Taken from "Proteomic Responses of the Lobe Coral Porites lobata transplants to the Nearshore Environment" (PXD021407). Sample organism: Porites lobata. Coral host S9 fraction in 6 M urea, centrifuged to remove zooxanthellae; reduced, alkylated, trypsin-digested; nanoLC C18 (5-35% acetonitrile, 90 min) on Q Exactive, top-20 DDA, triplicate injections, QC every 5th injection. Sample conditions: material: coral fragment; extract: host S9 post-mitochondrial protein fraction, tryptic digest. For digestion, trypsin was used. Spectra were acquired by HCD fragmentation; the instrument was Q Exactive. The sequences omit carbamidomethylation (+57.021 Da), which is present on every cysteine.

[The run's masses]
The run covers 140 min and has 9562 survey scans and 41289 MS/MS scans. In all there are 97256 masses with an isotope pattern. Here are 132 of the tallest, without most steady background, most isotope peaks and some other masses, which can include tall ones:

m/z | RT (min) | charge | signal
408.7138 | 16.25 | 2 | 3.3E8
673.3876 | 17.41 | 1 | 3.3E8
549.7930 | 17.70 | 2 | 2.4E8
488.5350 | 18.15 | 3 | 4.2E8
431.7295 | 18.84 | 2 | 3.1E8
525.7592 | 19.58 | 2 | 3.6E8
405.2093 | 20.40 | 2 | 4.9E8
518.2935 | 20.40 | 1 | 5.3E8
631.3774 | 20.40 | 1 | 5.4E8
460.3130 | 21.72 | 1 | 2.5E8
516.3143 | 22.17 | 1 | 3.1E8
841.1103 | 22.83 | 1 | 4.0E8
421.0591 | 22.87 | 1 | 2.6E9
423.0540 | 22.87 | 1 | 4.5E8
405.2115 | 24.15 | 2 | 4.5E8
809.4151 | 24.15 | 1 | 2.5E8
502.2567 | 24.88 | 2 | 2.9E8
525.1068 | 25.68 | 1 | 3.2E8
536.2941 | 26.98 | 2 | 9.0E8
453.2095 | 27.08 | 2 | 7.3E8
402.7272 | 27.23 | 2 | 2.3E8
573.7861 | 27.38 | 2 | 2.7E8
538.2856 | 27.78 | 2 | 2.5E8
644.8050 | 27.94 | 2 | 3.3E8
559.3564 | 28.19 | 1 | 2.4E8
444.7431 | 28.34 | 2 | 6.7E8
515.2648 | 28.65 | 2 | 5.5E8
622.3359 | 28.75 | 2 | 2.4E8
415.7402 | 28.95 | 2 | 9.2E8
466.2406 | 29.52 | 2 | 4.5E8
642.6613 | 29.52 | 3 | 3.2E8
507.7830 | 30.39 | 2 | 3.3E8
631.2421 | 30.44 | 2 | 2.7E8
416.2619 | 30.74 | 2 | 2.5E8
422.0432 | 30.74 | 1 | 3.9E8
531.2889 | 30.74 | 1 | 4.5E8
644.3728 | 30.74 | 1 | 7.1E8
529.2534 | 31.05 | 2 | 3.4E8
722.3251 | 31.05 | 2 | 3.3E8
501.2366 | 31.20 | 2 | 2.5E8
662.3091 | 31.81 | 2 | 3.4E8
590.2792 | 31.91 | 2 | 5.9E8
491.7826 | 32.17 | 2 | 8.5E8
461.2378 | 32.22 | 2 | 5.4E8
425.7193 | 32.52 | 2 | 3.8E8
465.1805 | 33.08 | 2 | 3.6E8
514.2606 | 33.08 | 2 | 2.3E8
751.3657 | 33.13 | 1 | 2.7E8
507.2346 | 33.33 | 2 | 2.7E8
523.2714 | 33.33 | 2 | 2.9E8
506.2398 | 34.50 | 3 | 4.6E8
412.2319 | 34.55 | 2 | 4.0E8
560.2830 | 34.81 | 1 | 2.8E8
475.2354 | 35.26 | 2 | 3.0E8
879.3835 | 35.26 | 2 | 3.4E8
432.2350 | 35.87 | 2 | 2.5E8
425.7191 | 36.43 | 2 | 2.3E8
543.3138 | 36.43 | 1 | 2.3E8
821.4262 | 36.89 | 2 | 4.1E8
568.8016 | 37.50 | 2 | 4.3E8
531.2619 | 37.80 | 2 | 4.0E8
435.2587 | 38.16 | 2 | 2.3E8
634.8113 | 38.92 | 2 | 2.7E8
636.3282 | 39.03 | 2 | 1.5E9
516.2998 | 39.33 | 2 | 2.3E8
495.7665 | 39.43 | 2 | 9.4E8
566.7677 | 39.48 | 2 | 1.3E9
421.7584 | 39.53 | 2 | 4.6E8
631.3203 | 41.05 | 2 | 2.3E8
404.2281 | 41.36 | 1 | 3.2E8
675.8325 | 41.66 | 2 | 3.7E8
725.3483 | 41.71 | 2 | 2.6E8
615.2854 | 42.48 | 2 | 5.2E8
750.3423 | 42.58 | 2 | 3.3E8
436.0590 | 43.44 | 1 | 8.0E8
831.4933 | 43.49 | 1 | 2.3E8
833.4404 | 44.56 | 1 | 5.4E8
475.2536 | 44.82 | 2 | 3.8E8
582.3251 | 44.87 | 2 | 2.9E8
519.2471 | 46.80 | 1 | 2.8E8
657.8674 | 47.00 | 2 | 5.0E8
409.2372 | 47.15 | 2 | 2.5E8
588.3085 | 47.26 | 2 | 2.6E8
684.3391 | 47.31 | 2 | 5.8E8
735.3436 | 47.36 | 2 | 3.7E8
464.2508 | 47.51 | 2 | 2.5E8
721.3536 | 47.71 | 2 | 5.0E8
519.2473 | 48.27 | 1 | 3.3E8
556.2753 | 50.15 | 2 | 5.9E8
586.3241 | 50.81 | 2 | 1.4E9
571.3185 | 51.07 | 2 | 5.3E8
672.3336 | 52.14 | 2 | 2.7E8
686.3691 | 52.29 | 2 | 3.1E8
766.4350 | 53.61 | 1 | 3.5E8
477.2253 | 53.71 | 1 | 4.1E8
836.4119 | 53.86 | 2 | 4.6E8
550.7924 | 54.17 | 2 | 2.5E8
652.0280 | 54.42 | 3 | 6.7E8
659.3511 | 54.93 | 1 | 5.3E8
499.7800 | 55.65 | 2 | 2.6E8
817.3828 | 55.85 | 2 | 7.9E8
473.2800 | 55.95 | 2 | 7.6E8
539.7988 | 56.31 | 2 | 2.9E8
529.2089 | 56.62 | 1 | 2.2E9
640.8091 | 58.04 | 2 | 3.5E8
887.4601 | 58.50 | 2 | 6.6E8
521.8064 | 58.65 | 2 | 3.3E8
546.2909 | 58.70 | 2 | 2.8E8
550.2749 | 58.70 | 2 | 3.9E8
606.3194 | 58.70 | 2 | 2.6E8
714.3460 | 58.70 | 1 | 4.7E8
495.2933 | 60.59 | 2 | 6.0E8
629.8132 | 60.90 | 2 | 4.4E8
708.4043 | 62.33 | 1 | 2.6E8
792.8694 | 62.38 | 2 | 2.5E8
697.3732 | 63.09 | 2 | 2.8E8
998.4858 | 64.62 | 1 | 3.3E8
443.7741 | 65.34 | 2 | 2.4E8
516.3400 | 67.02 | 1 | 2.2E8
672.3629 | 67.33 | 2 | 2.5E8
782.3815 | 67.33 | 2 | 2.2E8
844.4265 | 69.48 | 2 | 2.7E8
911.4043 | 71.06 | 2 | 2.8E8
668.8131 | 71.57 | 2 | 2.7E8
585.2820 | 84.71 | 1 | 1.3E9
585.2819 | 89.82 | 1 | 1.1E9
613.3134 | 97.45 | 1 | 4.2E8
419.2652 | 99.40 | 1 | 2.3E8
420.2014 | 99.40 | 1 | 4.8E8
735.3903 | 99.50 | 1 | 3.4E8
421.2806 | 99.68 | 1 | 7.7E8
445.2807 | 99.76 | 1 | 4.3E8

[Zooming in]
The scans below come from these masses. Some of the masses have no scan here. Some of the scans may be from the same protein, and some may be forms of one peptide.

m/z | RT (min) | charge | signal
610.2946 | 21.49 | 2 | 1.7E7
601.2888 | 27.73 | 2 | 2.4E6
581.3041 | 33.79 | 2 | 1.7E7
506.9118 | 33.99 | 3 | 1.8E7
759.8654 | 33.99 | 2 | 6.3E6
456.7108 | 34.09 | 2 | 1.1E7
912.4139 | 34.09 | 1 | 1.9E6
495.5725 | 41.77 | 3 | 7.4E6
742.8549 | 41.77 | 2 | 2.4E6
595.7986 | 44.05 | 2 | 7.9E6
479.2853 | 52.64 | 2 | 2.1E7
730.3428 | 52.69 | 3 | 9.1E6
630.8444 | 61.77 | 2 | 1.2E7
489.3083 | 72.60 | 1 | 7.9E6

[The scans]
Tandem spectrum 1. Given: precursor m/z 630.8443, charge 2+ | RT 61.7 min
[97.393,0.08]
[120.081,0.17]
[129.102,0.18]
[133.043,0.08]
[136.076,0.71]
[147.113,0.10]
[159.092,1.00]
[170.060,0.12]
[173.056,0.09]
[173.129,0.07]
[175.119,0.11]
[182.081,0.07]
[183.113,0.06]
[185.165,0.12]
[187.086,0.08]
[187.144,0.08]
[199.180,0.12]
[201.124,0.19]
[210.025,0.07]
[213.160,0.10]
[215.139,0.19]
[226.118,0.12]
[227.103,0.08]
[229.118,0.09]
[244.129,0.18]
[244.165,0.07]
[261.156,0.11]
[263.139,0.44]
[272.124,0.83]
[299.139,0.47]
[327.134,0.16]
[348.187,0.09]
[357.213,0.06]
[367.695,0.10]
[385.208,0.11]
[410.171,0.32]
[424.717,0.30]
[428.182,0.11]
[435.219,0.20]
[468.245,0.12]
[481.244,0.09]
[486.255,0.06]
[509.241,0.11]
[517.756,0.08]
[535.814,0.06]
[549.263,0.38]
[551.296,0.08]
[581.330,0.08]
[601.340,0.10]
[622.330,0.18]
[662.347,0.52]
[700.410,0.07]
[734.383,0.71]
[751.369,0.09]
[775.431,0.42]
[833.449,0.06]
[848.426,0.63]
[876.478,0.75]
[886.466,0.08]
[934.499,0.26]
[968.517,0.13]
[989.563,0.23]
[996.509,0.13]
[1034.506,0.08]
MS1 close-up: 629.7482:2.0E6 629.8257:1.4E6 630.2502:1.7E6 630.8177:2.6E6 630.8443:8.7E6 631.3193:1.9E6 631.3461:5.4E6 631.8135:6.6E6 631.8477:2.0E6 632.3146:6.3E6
Peak assignments:
147.113	y1
261.156	y2
348.187	y3
435.219	y4
549.263	y5
662.347	y6
775.431	y7
876.478	y8
989.563	y9
173.056	b2
272.124	b3
385.208	b4
486.255	b5
129.102	y1-H2O
535.814	y10-H2O^2+
468.245	b5-H2O
581.330	b6-H2O
244.129	a3
357.213	a4
622.330	p-NH3^2+
Putative peptide: GDVLTLLNSSNK
Match confidence: near certain
Could also be: none
From: Spectrin alpha chain (PLOB_00023024, A0ABN8NM60)
Likely also present: EVWPEAFTAGR, 2+, precursor 631.81. Ions: y1 175.119, b2 229.118, y5 551.296, y7 751.369, y8 848.426, y9 1034.506

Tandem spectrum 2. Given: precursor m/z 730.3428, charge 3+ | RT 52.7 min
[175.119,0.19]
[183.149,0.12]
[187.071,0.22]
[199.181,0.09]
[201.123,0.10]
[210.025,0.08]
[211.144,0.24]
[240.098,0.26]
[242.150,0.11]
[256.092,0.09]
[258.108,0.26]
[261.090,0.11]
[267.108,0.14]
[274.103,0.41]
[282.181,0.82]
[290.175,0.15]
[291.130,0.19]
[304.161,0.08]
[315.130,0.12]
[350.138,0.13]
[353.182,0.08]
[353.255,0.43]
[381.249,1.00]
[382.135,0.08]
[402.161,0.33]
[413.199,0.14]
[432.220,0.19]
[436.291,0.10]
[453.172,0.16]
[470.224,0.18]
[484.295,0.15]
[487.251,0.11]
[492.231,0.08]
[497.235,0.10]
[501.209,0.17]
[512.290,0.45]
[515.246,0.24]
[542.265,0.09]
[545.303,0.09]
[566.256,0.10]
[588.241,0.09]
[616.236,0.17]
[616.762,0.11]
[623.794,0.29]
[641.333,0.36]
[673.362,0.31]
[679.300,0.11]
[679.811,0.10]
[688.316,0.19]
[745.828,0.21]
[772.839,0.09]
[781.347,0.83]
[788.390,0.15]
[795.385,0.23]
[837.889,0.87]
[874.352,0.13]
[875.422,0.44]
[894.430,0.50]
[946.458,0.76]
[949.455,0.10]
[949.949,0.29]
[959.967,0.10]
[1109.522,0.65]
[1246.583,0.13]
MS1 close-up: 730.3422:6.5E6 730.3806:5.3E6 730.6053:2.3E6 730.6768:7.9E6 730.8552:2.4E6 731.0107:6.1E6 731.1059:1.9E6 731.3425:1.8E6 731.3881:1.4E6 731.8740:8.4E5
Peak assignments:
175.119	y1
304.161	y2
432.220	y3
545.303	y4
673.362	y5
788.390	y6
875.422	y7
946.458	y8
1109.522	y9
1246.583	y10
623.794	y10^2+
688.316	y11^2+
745.828	y12^2+
781.347	y13^2+
837.889	y14^2+
894.430	y15^2+
274.103	b3
402.161	b4
515.246	b5
772.839	y13-NH3^2+
949.455	y16-H2O^2+
949.949	y16-NH3^2+
256.092	b3-H2O
497.235	b5-H2O
487.251	a5
187.071	internal-GE
240.098	internal-EQ-H2O
242.150	internal-QL
258.108	internal-EQ
267.108	internal-EH
315.130	internal-GEQ
382.135	internal-DEH
453.172	internal-ADEH
501.209	internal-EHYA
Putative peptide: SGEQLIADEHYASDQIQER
Match confidence: near certain
Could also be: none
From: Spectrin alpha chain (PLOB_00023024, A0ABN8NM60)

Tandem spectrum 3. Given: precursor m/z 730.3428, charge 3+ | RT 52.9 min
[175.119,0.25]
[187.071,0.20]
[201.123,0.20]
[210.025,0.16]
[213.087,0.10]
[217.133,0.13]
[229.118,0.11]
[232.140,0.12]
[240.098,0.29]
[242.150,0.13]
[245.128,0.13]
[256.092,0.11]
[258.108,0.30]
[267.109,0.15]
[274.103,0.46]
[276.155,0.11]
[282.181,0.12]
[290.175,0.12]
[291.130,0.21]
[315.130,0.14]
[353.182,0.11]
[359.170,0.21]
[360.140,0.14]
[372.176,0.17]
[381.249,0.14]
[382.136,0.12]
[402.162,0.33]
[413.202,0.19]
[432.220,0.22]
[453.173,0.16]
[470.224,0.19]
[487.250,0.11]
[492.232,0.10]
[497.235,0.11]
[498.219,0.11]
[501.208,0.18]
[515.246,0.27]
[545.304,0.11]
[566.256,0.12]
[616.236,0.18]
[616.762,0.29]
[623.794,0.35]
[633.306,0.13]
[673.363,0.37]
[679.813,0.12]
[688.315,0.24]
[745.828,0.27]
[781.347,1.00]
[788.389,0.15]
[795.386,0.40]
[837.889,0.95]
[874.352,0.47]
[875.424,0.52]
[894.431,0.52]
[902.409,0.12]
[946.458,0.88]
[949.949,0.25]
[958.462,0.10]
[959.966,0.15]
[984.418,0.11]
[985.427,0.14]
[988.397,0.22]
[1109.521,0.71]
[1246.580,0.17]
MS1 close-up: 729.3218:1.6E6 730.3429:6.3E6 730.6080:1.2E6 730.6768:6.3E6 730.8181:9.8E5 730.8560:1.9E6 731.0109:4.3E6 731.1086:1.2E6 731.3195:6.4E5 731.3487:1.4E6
The same precursor as scan 2 and at about the same time. Recurring here: that scan's y9, y10, y10^2+, y11^2+, y12^2+, y13^2+, y14^2+ and y15^2+.
Peak assignments:
175.119	y1
432.220	y3
545.304	y4
673.363	y5
788.389	y6
875.424	y7
946.458	y8
1109.521	y9
1246.580	y10
623.794	y10^2+
688.315	y11^2+
745.828	y12^2+
781.347	y13^2+
837.889	y14^2+
894.431	y15^2+
958.462	y16^2+
274.103	b3
402.162	b4
515.246	b5
949.949	y16-NH3^2+
256.092	b3-H2O
497.235	b5-H2O
498.219	b5-NH3
487.250	a5
187.071	internal-GE
240.098	internal-EQ-H2O
242.150	internal-QL
258.108	internal-EQ
267.109	internal-EH
315.130	internal-GEQ
382.136	internal-DEH
453.173	internal-ADEH
501.208	internal-EHYA
Putative peptide: SGEQLIADEHYASDQIQER
Match confidence: near certain
Could also be: none
From: Spectrin alpha chain (PLOB_00023024, A0ABN8NM60)

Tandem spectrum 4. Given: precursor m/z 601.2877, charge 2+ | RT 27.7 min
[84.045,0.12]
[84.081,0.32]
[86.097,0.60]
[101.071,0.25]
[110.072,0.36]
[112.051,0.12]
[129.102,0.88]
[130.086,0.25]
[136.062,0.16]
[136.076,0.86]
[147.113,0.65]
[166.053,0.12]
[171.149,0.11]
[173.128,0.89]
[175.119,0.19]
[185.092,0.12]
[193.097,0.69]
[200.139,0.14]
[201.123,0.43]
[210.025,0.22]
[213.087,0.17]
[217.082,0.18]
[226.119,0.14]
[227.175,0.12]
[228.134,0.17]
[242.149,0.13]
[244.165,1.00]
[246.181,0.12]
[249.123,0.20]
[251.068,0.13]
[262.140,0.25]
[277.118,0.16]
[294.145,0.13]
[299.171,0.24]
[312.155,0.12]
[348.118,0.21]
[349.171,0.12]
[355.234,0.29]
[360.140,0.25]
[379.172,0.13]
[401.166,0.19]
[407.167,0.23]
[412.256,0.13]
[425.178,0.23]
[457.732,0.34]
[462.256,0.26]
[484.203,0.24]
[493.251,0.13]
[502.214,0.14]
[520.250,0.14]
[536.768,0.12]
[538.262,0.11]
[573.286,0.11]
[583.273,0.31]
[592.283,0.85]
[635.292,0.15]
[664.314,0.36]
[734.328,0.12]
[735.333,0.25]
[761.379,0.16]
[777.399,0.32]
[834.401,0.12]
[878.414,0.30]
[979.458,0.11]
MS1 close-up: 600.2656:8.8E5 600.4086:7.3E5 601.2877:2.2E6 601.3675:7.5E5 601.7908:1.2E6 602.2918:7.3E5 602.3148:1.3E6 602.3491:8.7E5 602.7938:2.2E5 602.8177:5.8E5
Peak assignments:
147.113	y1
262.140	y2
349.171	y3
462.256	y4
664.314	y6
777.399	y7
457.732	y8^2+
493.251	y9^2+
536.768	y10^2+
217.082	b2
425.178	b4
538.262	b5
129.102	y1-H2O
130.086	y1-NH3
407.167	b4-H2O
520.250	b5-H2O
592.283	p-H2O^2+
84.045	Imm-E-H2O
84.081	Imm-K-NH3
86.097	Imm-L/I
110.072	Imm-H
Putative peptide: ESAHISDLSDK
Match confidence: near certain
Could also be: none
From: Spectrin alpha chain (PLOB_00023024, A0ABN8NM60)

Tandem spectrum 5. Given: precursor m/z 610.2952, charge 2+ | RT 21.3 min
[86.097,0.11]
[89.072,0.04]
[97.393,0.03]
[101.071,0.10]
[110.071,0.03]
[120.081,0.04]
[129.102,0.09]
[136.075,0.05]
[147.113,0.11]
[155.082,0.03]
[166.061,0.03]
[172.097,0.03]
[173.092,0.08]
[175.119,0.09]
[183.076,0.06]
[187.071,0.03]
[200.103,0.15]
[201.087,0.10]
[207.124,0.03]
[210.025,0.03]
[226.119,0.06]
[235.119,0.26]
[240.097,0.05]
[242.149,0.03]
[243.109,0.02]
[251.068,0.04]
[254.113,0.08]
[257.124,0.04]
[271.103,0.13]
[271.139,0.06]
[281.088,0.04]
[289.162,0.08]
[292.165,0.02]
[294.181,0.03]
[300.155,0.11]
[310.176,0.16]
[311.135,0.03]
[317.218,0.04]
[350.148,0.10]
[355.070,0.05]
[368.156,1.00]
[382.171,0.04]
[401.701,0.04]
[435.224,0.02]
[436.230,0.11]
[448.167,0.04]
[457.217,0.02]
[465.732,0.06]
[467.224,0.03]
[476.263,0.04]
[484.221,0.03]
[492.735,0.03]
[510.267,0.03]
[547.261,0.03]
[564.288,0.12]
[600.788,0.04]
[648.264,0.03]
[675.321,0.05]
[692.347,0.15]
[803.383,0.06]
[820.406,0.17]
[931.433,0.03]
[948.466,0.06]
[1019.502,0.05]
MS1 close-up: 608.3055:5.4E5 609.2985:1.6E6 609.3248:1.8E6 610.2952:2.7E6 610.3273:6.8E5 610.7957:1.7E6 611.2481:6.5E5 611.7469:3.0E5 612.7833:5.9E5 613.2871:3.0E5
Peak assignments:
175.119	y1
289.162	y2
436.230	y3
564.288	y4
692.347	y5
820.406	y6
948.466	y7
1019.502	y8
201.087	b2
931.433	b8
547.261	y4-NH3
675.321	y5-NH3
803.383	y6-NH3
183.076	b2-H2O
254.113	b3-H2O
382.171	b4-H2O
173.092	a2
271.139	internal-AAQ
101.071	Imm-Q
120.081	Imm-F
Putative peptide: EAAQQQQFNR
Match confidence: near certain
Could also be: none
From: Spectrin alpha chain (PLOB_00023024, A0ABN8NM60)

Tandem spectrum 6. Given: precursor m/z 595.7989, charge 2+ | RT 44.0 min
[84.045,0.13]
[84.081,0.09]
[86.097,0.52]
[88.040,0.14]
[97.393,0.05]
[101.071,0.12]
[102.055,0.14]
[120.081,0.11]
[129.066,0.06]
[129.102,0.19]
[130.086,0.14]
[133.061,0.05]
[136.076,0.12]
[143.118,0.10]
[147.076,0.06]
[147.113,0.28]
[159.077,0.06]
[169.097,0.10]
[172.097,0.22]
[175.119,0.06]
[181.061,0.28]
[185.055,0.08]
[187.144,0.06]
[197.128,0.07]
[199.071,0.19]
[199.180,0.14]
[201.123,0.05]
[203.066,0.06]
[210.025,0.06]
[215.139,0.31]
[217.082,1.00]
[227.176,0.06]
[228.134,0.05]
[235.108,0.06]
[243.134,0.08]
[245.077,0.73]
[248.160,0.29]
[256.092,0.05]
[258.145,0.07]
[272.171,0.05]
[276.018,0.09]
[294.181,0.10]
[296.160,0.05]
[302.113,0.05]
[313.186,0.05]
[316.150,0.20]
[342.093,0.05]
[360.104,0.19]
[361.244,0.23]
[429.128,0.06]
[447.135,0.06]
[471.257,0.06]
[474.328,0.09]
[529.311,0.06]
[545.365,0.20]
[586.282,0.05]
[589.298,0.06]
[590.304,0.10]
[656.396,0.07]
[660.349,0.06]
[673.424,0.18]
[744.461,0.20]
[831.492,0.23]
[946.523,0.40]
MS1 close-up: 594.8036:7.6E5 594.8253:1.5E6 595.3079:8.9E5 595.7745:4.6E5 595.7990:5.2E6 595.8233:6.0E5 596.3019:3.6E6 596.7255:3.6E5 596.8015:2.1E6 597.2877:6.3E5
Peak assignments:
147.113	y1
248.160	y2
361.244	y3
474.328	y4
545.365	y5
673.424	y6
744.461	y7
831.492	y8
946.523	y9
245.077	b2
360.104	b3
447.135	b4
129.102	y1-H2O
130.086	y1-NH3
656.396	y6-NH3
342.093	b3-H2O
429.128	b4-H2O
88.040	a1
217.082	a2
159.077	internal-SA
185.055	internal-DS-H2O
187.144	internal-LT-CO
197.128	internal-LT-H2O
199.180	internal-LL-CO
203.066	internal-DS
215.139	internal-LT
227.176	internal-LL
313.186	internal-QAL
84.045	Imm-E-H2O
84.081	Imm-K-NH3
86.097	Imm-L/I
101.071	Imm-Q
102.055	Imm-E
Putative peptide: DEDSAQALLTK
Match confidence: near certain
Could also be: none
From: Spectrin alpha chain (PLOB_00023024, A0ABN8NM60)

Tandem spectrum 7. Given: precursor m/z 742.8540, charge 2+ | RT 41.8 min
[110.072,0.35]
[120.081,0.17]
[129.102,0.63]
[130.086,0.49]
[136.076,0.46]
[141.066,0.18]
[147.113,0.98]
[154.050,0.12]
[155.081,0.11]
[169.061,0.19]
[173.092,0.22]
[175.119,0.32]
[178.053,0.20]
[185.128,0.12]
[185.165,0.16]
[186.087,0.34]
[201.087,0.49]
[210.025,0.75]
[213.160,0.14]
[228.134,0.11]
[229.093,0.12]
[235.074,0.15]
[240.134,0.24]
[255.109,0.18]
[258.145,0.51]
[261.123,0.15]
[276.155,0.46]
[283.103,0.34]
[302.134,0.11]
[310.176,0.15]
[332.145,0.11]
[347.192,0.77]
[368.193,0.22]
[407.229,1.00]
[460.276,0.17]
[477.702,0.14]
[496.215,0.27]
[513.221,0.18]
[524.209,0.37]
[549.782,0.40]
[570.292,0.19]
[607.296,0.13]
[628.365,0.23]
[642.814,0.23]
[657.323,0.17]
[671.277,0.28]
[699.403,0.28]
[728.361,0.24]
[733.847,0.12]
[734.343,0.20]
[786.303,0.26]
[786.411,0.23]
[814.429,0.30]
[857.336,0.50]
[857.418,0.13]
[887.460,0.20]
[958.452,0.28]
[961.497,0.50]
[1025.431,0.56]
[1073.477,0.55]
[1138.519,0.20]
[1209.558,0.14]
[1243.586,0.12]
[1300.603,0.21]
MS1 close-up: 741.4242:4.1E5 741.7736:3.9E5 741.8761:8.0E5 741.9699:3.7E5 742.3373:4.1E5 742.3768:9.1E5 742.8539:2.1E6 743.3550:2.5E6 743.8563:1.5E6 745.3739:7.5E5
Peak assignments:
147.113	y1
276.155	y2
347.192	y3
460.276	y4
628.365	y6
699.403	y7
814.429	y8
961.497	y9
549.782	y10^2+
607.296	y11^2+
642.814	y12^2+
201.087	b2
524.209	b5
671.277	b6
786.303	b7
857.336	b8
477.702	b9^2+
1025.431	b10
513.221	b10^2+
1138.519	b11
1209.558	b12
129.102	y1-H2O
130.086	y1-NH3
258.145	y2-H2O
173.092	a2
496.215	a5
733.847	p-H2O^2+
734.343	p-NH3^2+
185.128	internal-AI
240.134	internal-APA
110.072	Imm-H
120.081	Imm-F
Putative peptide: AEADHFDAPAIAEK
Match confidence: near certain
Could also be: none
From: Spectrin alpha chain (PLOB_00023024, A0ABN8NM60)

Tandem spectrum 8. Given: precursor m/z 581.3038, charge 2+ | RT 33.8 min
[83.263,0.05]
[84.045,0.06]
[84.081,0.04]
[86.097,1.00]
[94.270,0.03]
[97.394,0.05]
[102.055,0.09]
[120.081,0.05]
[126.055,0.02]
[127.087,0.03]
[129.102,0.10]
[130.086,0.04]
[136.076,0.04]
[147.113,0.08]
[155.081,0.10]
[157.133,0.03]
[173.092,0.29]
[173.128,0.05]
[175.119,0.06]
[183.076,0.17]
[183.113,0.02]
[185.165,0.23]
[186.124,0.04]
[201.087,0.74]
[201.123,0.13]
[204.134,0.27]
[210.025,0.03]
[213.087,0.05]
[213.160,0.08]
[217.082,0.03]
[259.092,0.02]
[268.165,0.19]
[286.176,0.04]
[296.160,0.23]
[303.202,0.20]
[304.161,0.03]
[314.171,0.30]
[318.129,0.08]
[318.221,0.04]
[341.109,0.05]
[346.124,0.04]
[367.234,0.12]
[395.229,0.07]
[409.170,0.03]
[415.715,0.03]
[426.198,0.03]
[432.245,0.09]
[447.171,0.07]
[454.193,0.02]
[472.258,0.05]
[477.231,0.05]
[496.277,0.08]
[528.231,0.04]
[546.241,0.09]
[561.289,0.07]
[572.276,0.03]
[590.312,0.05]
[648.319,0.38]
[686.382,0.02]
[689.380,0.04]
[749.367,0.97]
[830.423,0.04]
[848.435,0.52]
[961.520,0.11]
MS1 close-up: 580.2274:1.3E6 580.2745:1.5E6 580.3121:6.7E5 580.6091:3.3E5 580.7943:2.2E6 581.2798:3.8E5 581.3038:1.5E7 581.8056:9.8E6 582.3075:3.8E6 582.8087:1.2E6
Peak assignments:
147.113	y1
204.134	y2
303.202	y3
432.245	y4
561.289	y5
648.319	y6
749.367	y7
848.435	y8
961.520	y9
201.087	b2
314.171	b3
129.102	y1-H2O
130.086	y1-NH3
186.124	y2-H2O
830.423	y8-H2O
415.715	y8-H2O^2+
472.258	y9-H2O^2+
183.076	b2-H2O
296.160	b3-H2O
395.229	b4-H2O
496.277	b5-H2O
102.055	a1
173.092	a2
286.176	a3
173.128	internal-VT-CO
183.113	internal-VT-H2O
185.165	internal-IV-CO
201.123	internal-VT
213.160	internal-IV
217.082	internal-SE
259.092	internal-EE
318.129	internal-TSE
346.124	internal-SEE
447.171	internal-TSEE
84.045	Imm-E-H2O
84.081	Imm-K-NH3
86.097	Imm-L/I
Putative peptide: EAIVTSEEVGK
Match confidence: near certain
Could also be: none
From: Spectrin alpha chain (PLOB_00023024, A0ABN8NM60)

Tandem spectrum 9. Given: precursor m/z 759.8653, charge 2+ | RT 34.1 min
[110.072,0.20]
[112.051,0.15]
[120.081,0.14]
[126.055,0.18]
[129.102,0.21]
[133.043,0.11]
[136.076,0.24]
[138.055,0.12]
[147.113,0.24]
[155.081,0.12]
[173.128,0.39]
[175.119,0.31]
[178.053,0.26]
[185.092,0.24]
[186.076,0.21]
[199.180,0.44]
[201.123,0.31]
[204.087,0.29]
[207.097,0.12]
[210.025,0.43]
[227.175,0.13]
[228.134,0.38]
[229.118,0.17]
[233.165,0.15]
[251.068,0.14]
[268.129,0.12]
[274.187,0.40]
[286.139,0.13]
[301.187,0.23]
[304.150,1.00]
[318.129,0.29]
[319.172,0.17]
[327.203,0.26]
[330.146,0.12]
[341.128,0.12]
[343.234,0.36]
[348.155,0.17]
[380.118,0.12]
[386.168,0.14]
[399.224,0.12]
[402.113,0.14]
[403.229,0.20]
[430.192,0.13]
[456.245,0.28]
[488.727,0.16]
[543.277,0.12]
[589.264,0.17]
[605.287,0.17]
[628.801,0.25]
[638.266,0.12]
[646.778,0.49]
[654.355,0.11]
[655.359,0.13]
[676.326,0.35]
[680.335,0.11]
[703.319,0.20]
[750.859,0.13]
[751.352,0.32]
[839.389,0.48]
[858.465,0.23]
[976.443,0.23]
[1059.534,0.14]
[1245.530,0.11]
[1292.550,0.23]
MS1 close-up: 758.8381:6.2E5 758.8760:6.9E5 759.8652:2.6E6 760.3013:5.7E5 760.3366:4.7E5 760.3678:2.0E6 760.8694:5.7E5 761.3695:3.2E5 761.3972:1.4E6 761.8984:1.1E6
Peak assignments:
175.119	y1
274.187	y2
403.229	y3
605.287	y5
676.326	y6
839.389	y7
976.443	y8
488.727	y8^2+
589.264	y10^2+
1292.550	y11
646.778	y11^2+
703.319	y12^2+
227.175	b2
543.277	b5
680.335	b6
1245.530	b11
638.266	y11-NH3^2+
199.180	a2
750.859	p-H2O^2+
751.352	p-NH3^2+
430.192	internal-IDSN
110.072	Imm-H
136.076	Imm-Y
Putative peptide: LIDSNHYASDEVR
Match confidence: near certain
Could also be: none
From: Spectrin alpha chain (PLOB_00023024, A0ABN8NM60)

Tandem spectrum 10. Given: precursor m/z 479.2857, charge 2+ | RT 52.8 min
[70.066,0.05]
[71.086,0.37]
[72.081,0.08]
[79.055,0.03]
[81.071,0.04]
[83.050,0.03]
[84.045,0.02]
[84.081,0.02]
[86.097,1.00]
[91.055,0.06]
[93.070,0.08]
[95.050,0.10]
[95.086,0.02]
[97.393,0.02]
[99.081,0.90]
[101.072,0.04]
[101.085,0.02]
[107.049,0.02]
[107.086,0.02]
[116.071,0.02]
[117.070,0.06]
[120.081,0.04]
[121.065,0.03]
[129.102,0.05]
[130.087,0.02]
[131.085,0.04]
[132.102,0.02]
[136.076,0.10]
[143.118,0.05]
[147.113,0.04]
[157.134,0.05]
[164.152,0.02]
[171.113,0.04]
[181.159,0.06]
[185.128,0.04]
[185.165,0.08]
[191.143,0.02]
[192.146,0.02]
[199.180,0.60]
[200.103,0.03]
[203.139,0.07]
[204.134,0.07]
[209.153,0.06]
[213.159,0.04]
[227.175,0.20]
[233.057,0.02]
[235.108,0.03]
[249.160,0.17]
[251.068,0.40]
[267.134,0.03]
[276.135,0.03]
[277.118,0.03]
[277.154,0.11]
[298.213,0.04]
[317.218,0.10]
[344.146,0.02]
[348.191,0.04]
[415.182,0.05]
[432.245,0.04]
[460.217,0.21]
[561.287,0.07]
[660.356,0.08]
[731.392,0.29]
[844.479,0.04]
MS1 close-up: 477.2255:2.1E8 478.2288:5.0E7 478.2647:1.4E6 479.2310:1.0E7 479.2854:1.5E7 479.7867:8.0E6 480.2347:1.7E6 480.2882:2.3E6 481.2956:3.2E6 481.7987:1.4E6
Peak assignments:
147.113	y1
204.134	y2
317.218	y3
432.245	y4
561.287	y5
660.356	y6
731.392	y7
844.479	y8
227.175	b2
298.213	b3
129.102	y1-H2O
130.087	y1-NH3
199.180	a2
143.118	internal-AV-CO
157.134	internal-LA-CO
171.113	internal-AV
185.128	internal-LA
344.146	internal-VED
415.182	internal-AVED
72.081	Imm-V
84.045	Imm-E-H2O
84.081	Imm-K-NH3
86.097	Imm-L/I
Putative peptide: LLAVEDLGK
Match confidence: near certain
Could also be: none
From: Spectrin alpha chain (PLOB_00023024, A0ABN8NM60)

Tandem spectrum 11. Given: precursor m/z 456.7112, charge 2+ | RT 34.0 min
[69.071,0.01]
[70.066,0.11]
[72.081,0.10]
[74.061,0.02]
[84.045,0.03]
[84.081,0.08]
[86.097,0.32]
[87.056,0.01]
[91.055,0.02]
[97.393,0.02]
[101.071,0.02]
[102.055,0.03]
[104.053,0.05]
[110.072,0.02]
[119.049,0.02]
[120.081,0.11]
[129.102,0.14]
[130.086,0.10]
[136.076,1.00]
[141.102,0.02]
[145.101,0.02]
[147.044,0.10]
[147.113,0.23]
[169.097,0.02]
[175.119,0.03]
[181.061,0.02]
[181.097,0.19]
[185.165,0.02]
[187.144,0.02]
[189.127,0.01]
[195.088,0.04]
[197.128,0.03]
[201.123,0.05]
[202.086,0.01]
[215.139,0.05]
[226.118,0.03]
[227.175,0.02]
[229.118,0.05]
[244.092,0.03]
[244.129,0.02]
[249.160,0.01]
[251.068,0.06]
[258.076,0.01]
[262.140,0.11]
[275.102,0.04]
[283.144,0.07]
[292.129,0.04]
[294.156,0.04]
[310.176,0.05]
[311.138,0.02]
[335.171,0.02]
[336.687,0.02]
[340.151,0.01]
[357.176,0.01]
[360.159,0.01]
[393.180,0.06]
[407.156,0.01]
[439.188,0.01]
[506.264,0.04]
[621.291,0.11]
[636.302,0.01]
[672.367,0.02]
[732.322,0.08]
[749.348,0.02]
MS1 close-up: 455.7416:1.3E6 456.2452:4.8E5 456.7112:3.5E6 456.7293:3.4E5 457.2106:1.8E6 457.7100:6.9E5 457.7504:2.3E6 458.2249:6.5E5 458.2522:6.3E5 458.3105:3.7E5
Peak assignments:
147.113	y1
262.140	y2
393.180	y3
506.264	y4
621.291	y5
749.348	y6
292.129	b2
407.156	b3
129.102	y1-H2O
130.086	y1-NH3
244.129	y2-H2O
732.322	y6-NH3
275.102	b2-NH3
201.123	internal-DL-CO
229.118	internal-DL
244.092	internal-QD
357.176	internal-QDL
360.159	internal-DLM
84.045	Imm-Q-NH3
84.081	Imm-K-NH3
86.097	Imm-L/I
101.071	Imm-Q
104.053	Imm-M
136.076	Imm-Y
Putative peptide: YQDLMDK
Match confidence: near certain
Could also be: none
From: Spectrin alpha chain (PLOB_00023024, A0ABN8NM60)

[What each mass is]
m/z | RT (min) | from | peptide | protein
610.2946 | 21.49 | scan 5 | EAAQQQQFNR | Spectrin alpha chain (A0ABN8NM60)
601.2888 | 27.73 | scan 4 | ESAHISDLSDK | Spectrin alpha chain (A0ABN8NM60)
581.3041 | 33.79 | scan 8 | EAIVTSEEVGK | Spectrin alpha chain (A0ABN8NM60)
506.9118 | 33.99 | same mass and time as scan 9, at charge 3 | LIDSNHYASDEVR | Spectrin alpha chain (A0ABN8NM60)
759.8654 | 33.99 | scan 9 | LIDSNHYASDEVR | Spectrin alpha chain (A0ABN8NM60)
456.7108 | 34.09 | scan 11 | YQDLMDK | Spectrin alpha chain (A0ABN8NM60)
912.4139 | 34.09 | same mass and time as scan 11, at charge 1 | YQDLMDK | Spectrin alpha chain (A0ABN8NM60)
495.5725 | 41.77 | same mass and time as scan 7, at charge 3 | AEADHFDAPAIAEK | Spectrin alpha chain (A0ABN8NM60)
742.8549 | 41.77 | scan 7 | AEADHFDAPAIAEK | Spectrin alpha chain (A0ABN8NM60)
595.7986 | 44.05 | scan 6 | DEDSAQALLTK | Spectrin alpha chain (A0ABN8NM60)
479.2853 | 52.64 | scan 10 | LLAVEDLGK | Spectrin alpha chain (A0ABN8NM60)
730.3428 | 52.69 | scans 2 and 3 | SGEQLIADEHYASDQIQER | Spectrin alpha chain (A0ABN8NM60)
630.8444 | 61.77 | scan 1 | GDVLTLLNSSNK | Spectrin alpha chain (A0ABN8NM60)
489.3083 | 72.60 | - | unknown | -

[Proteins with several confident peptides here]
- Scans 1, 2, 3, 4, 5, 6, 7, 8, 9, 10 and 11: 10 peptides of Spectrin alpha chain (PLOB_00023024, A0ABN8NM60). These scans cover residues 536-548, 637-655, 679-688, 703-711, 748-761, 924-934, 961-971, 993-1004, 1056-1062 and 1094-1104 of its 2415 residues.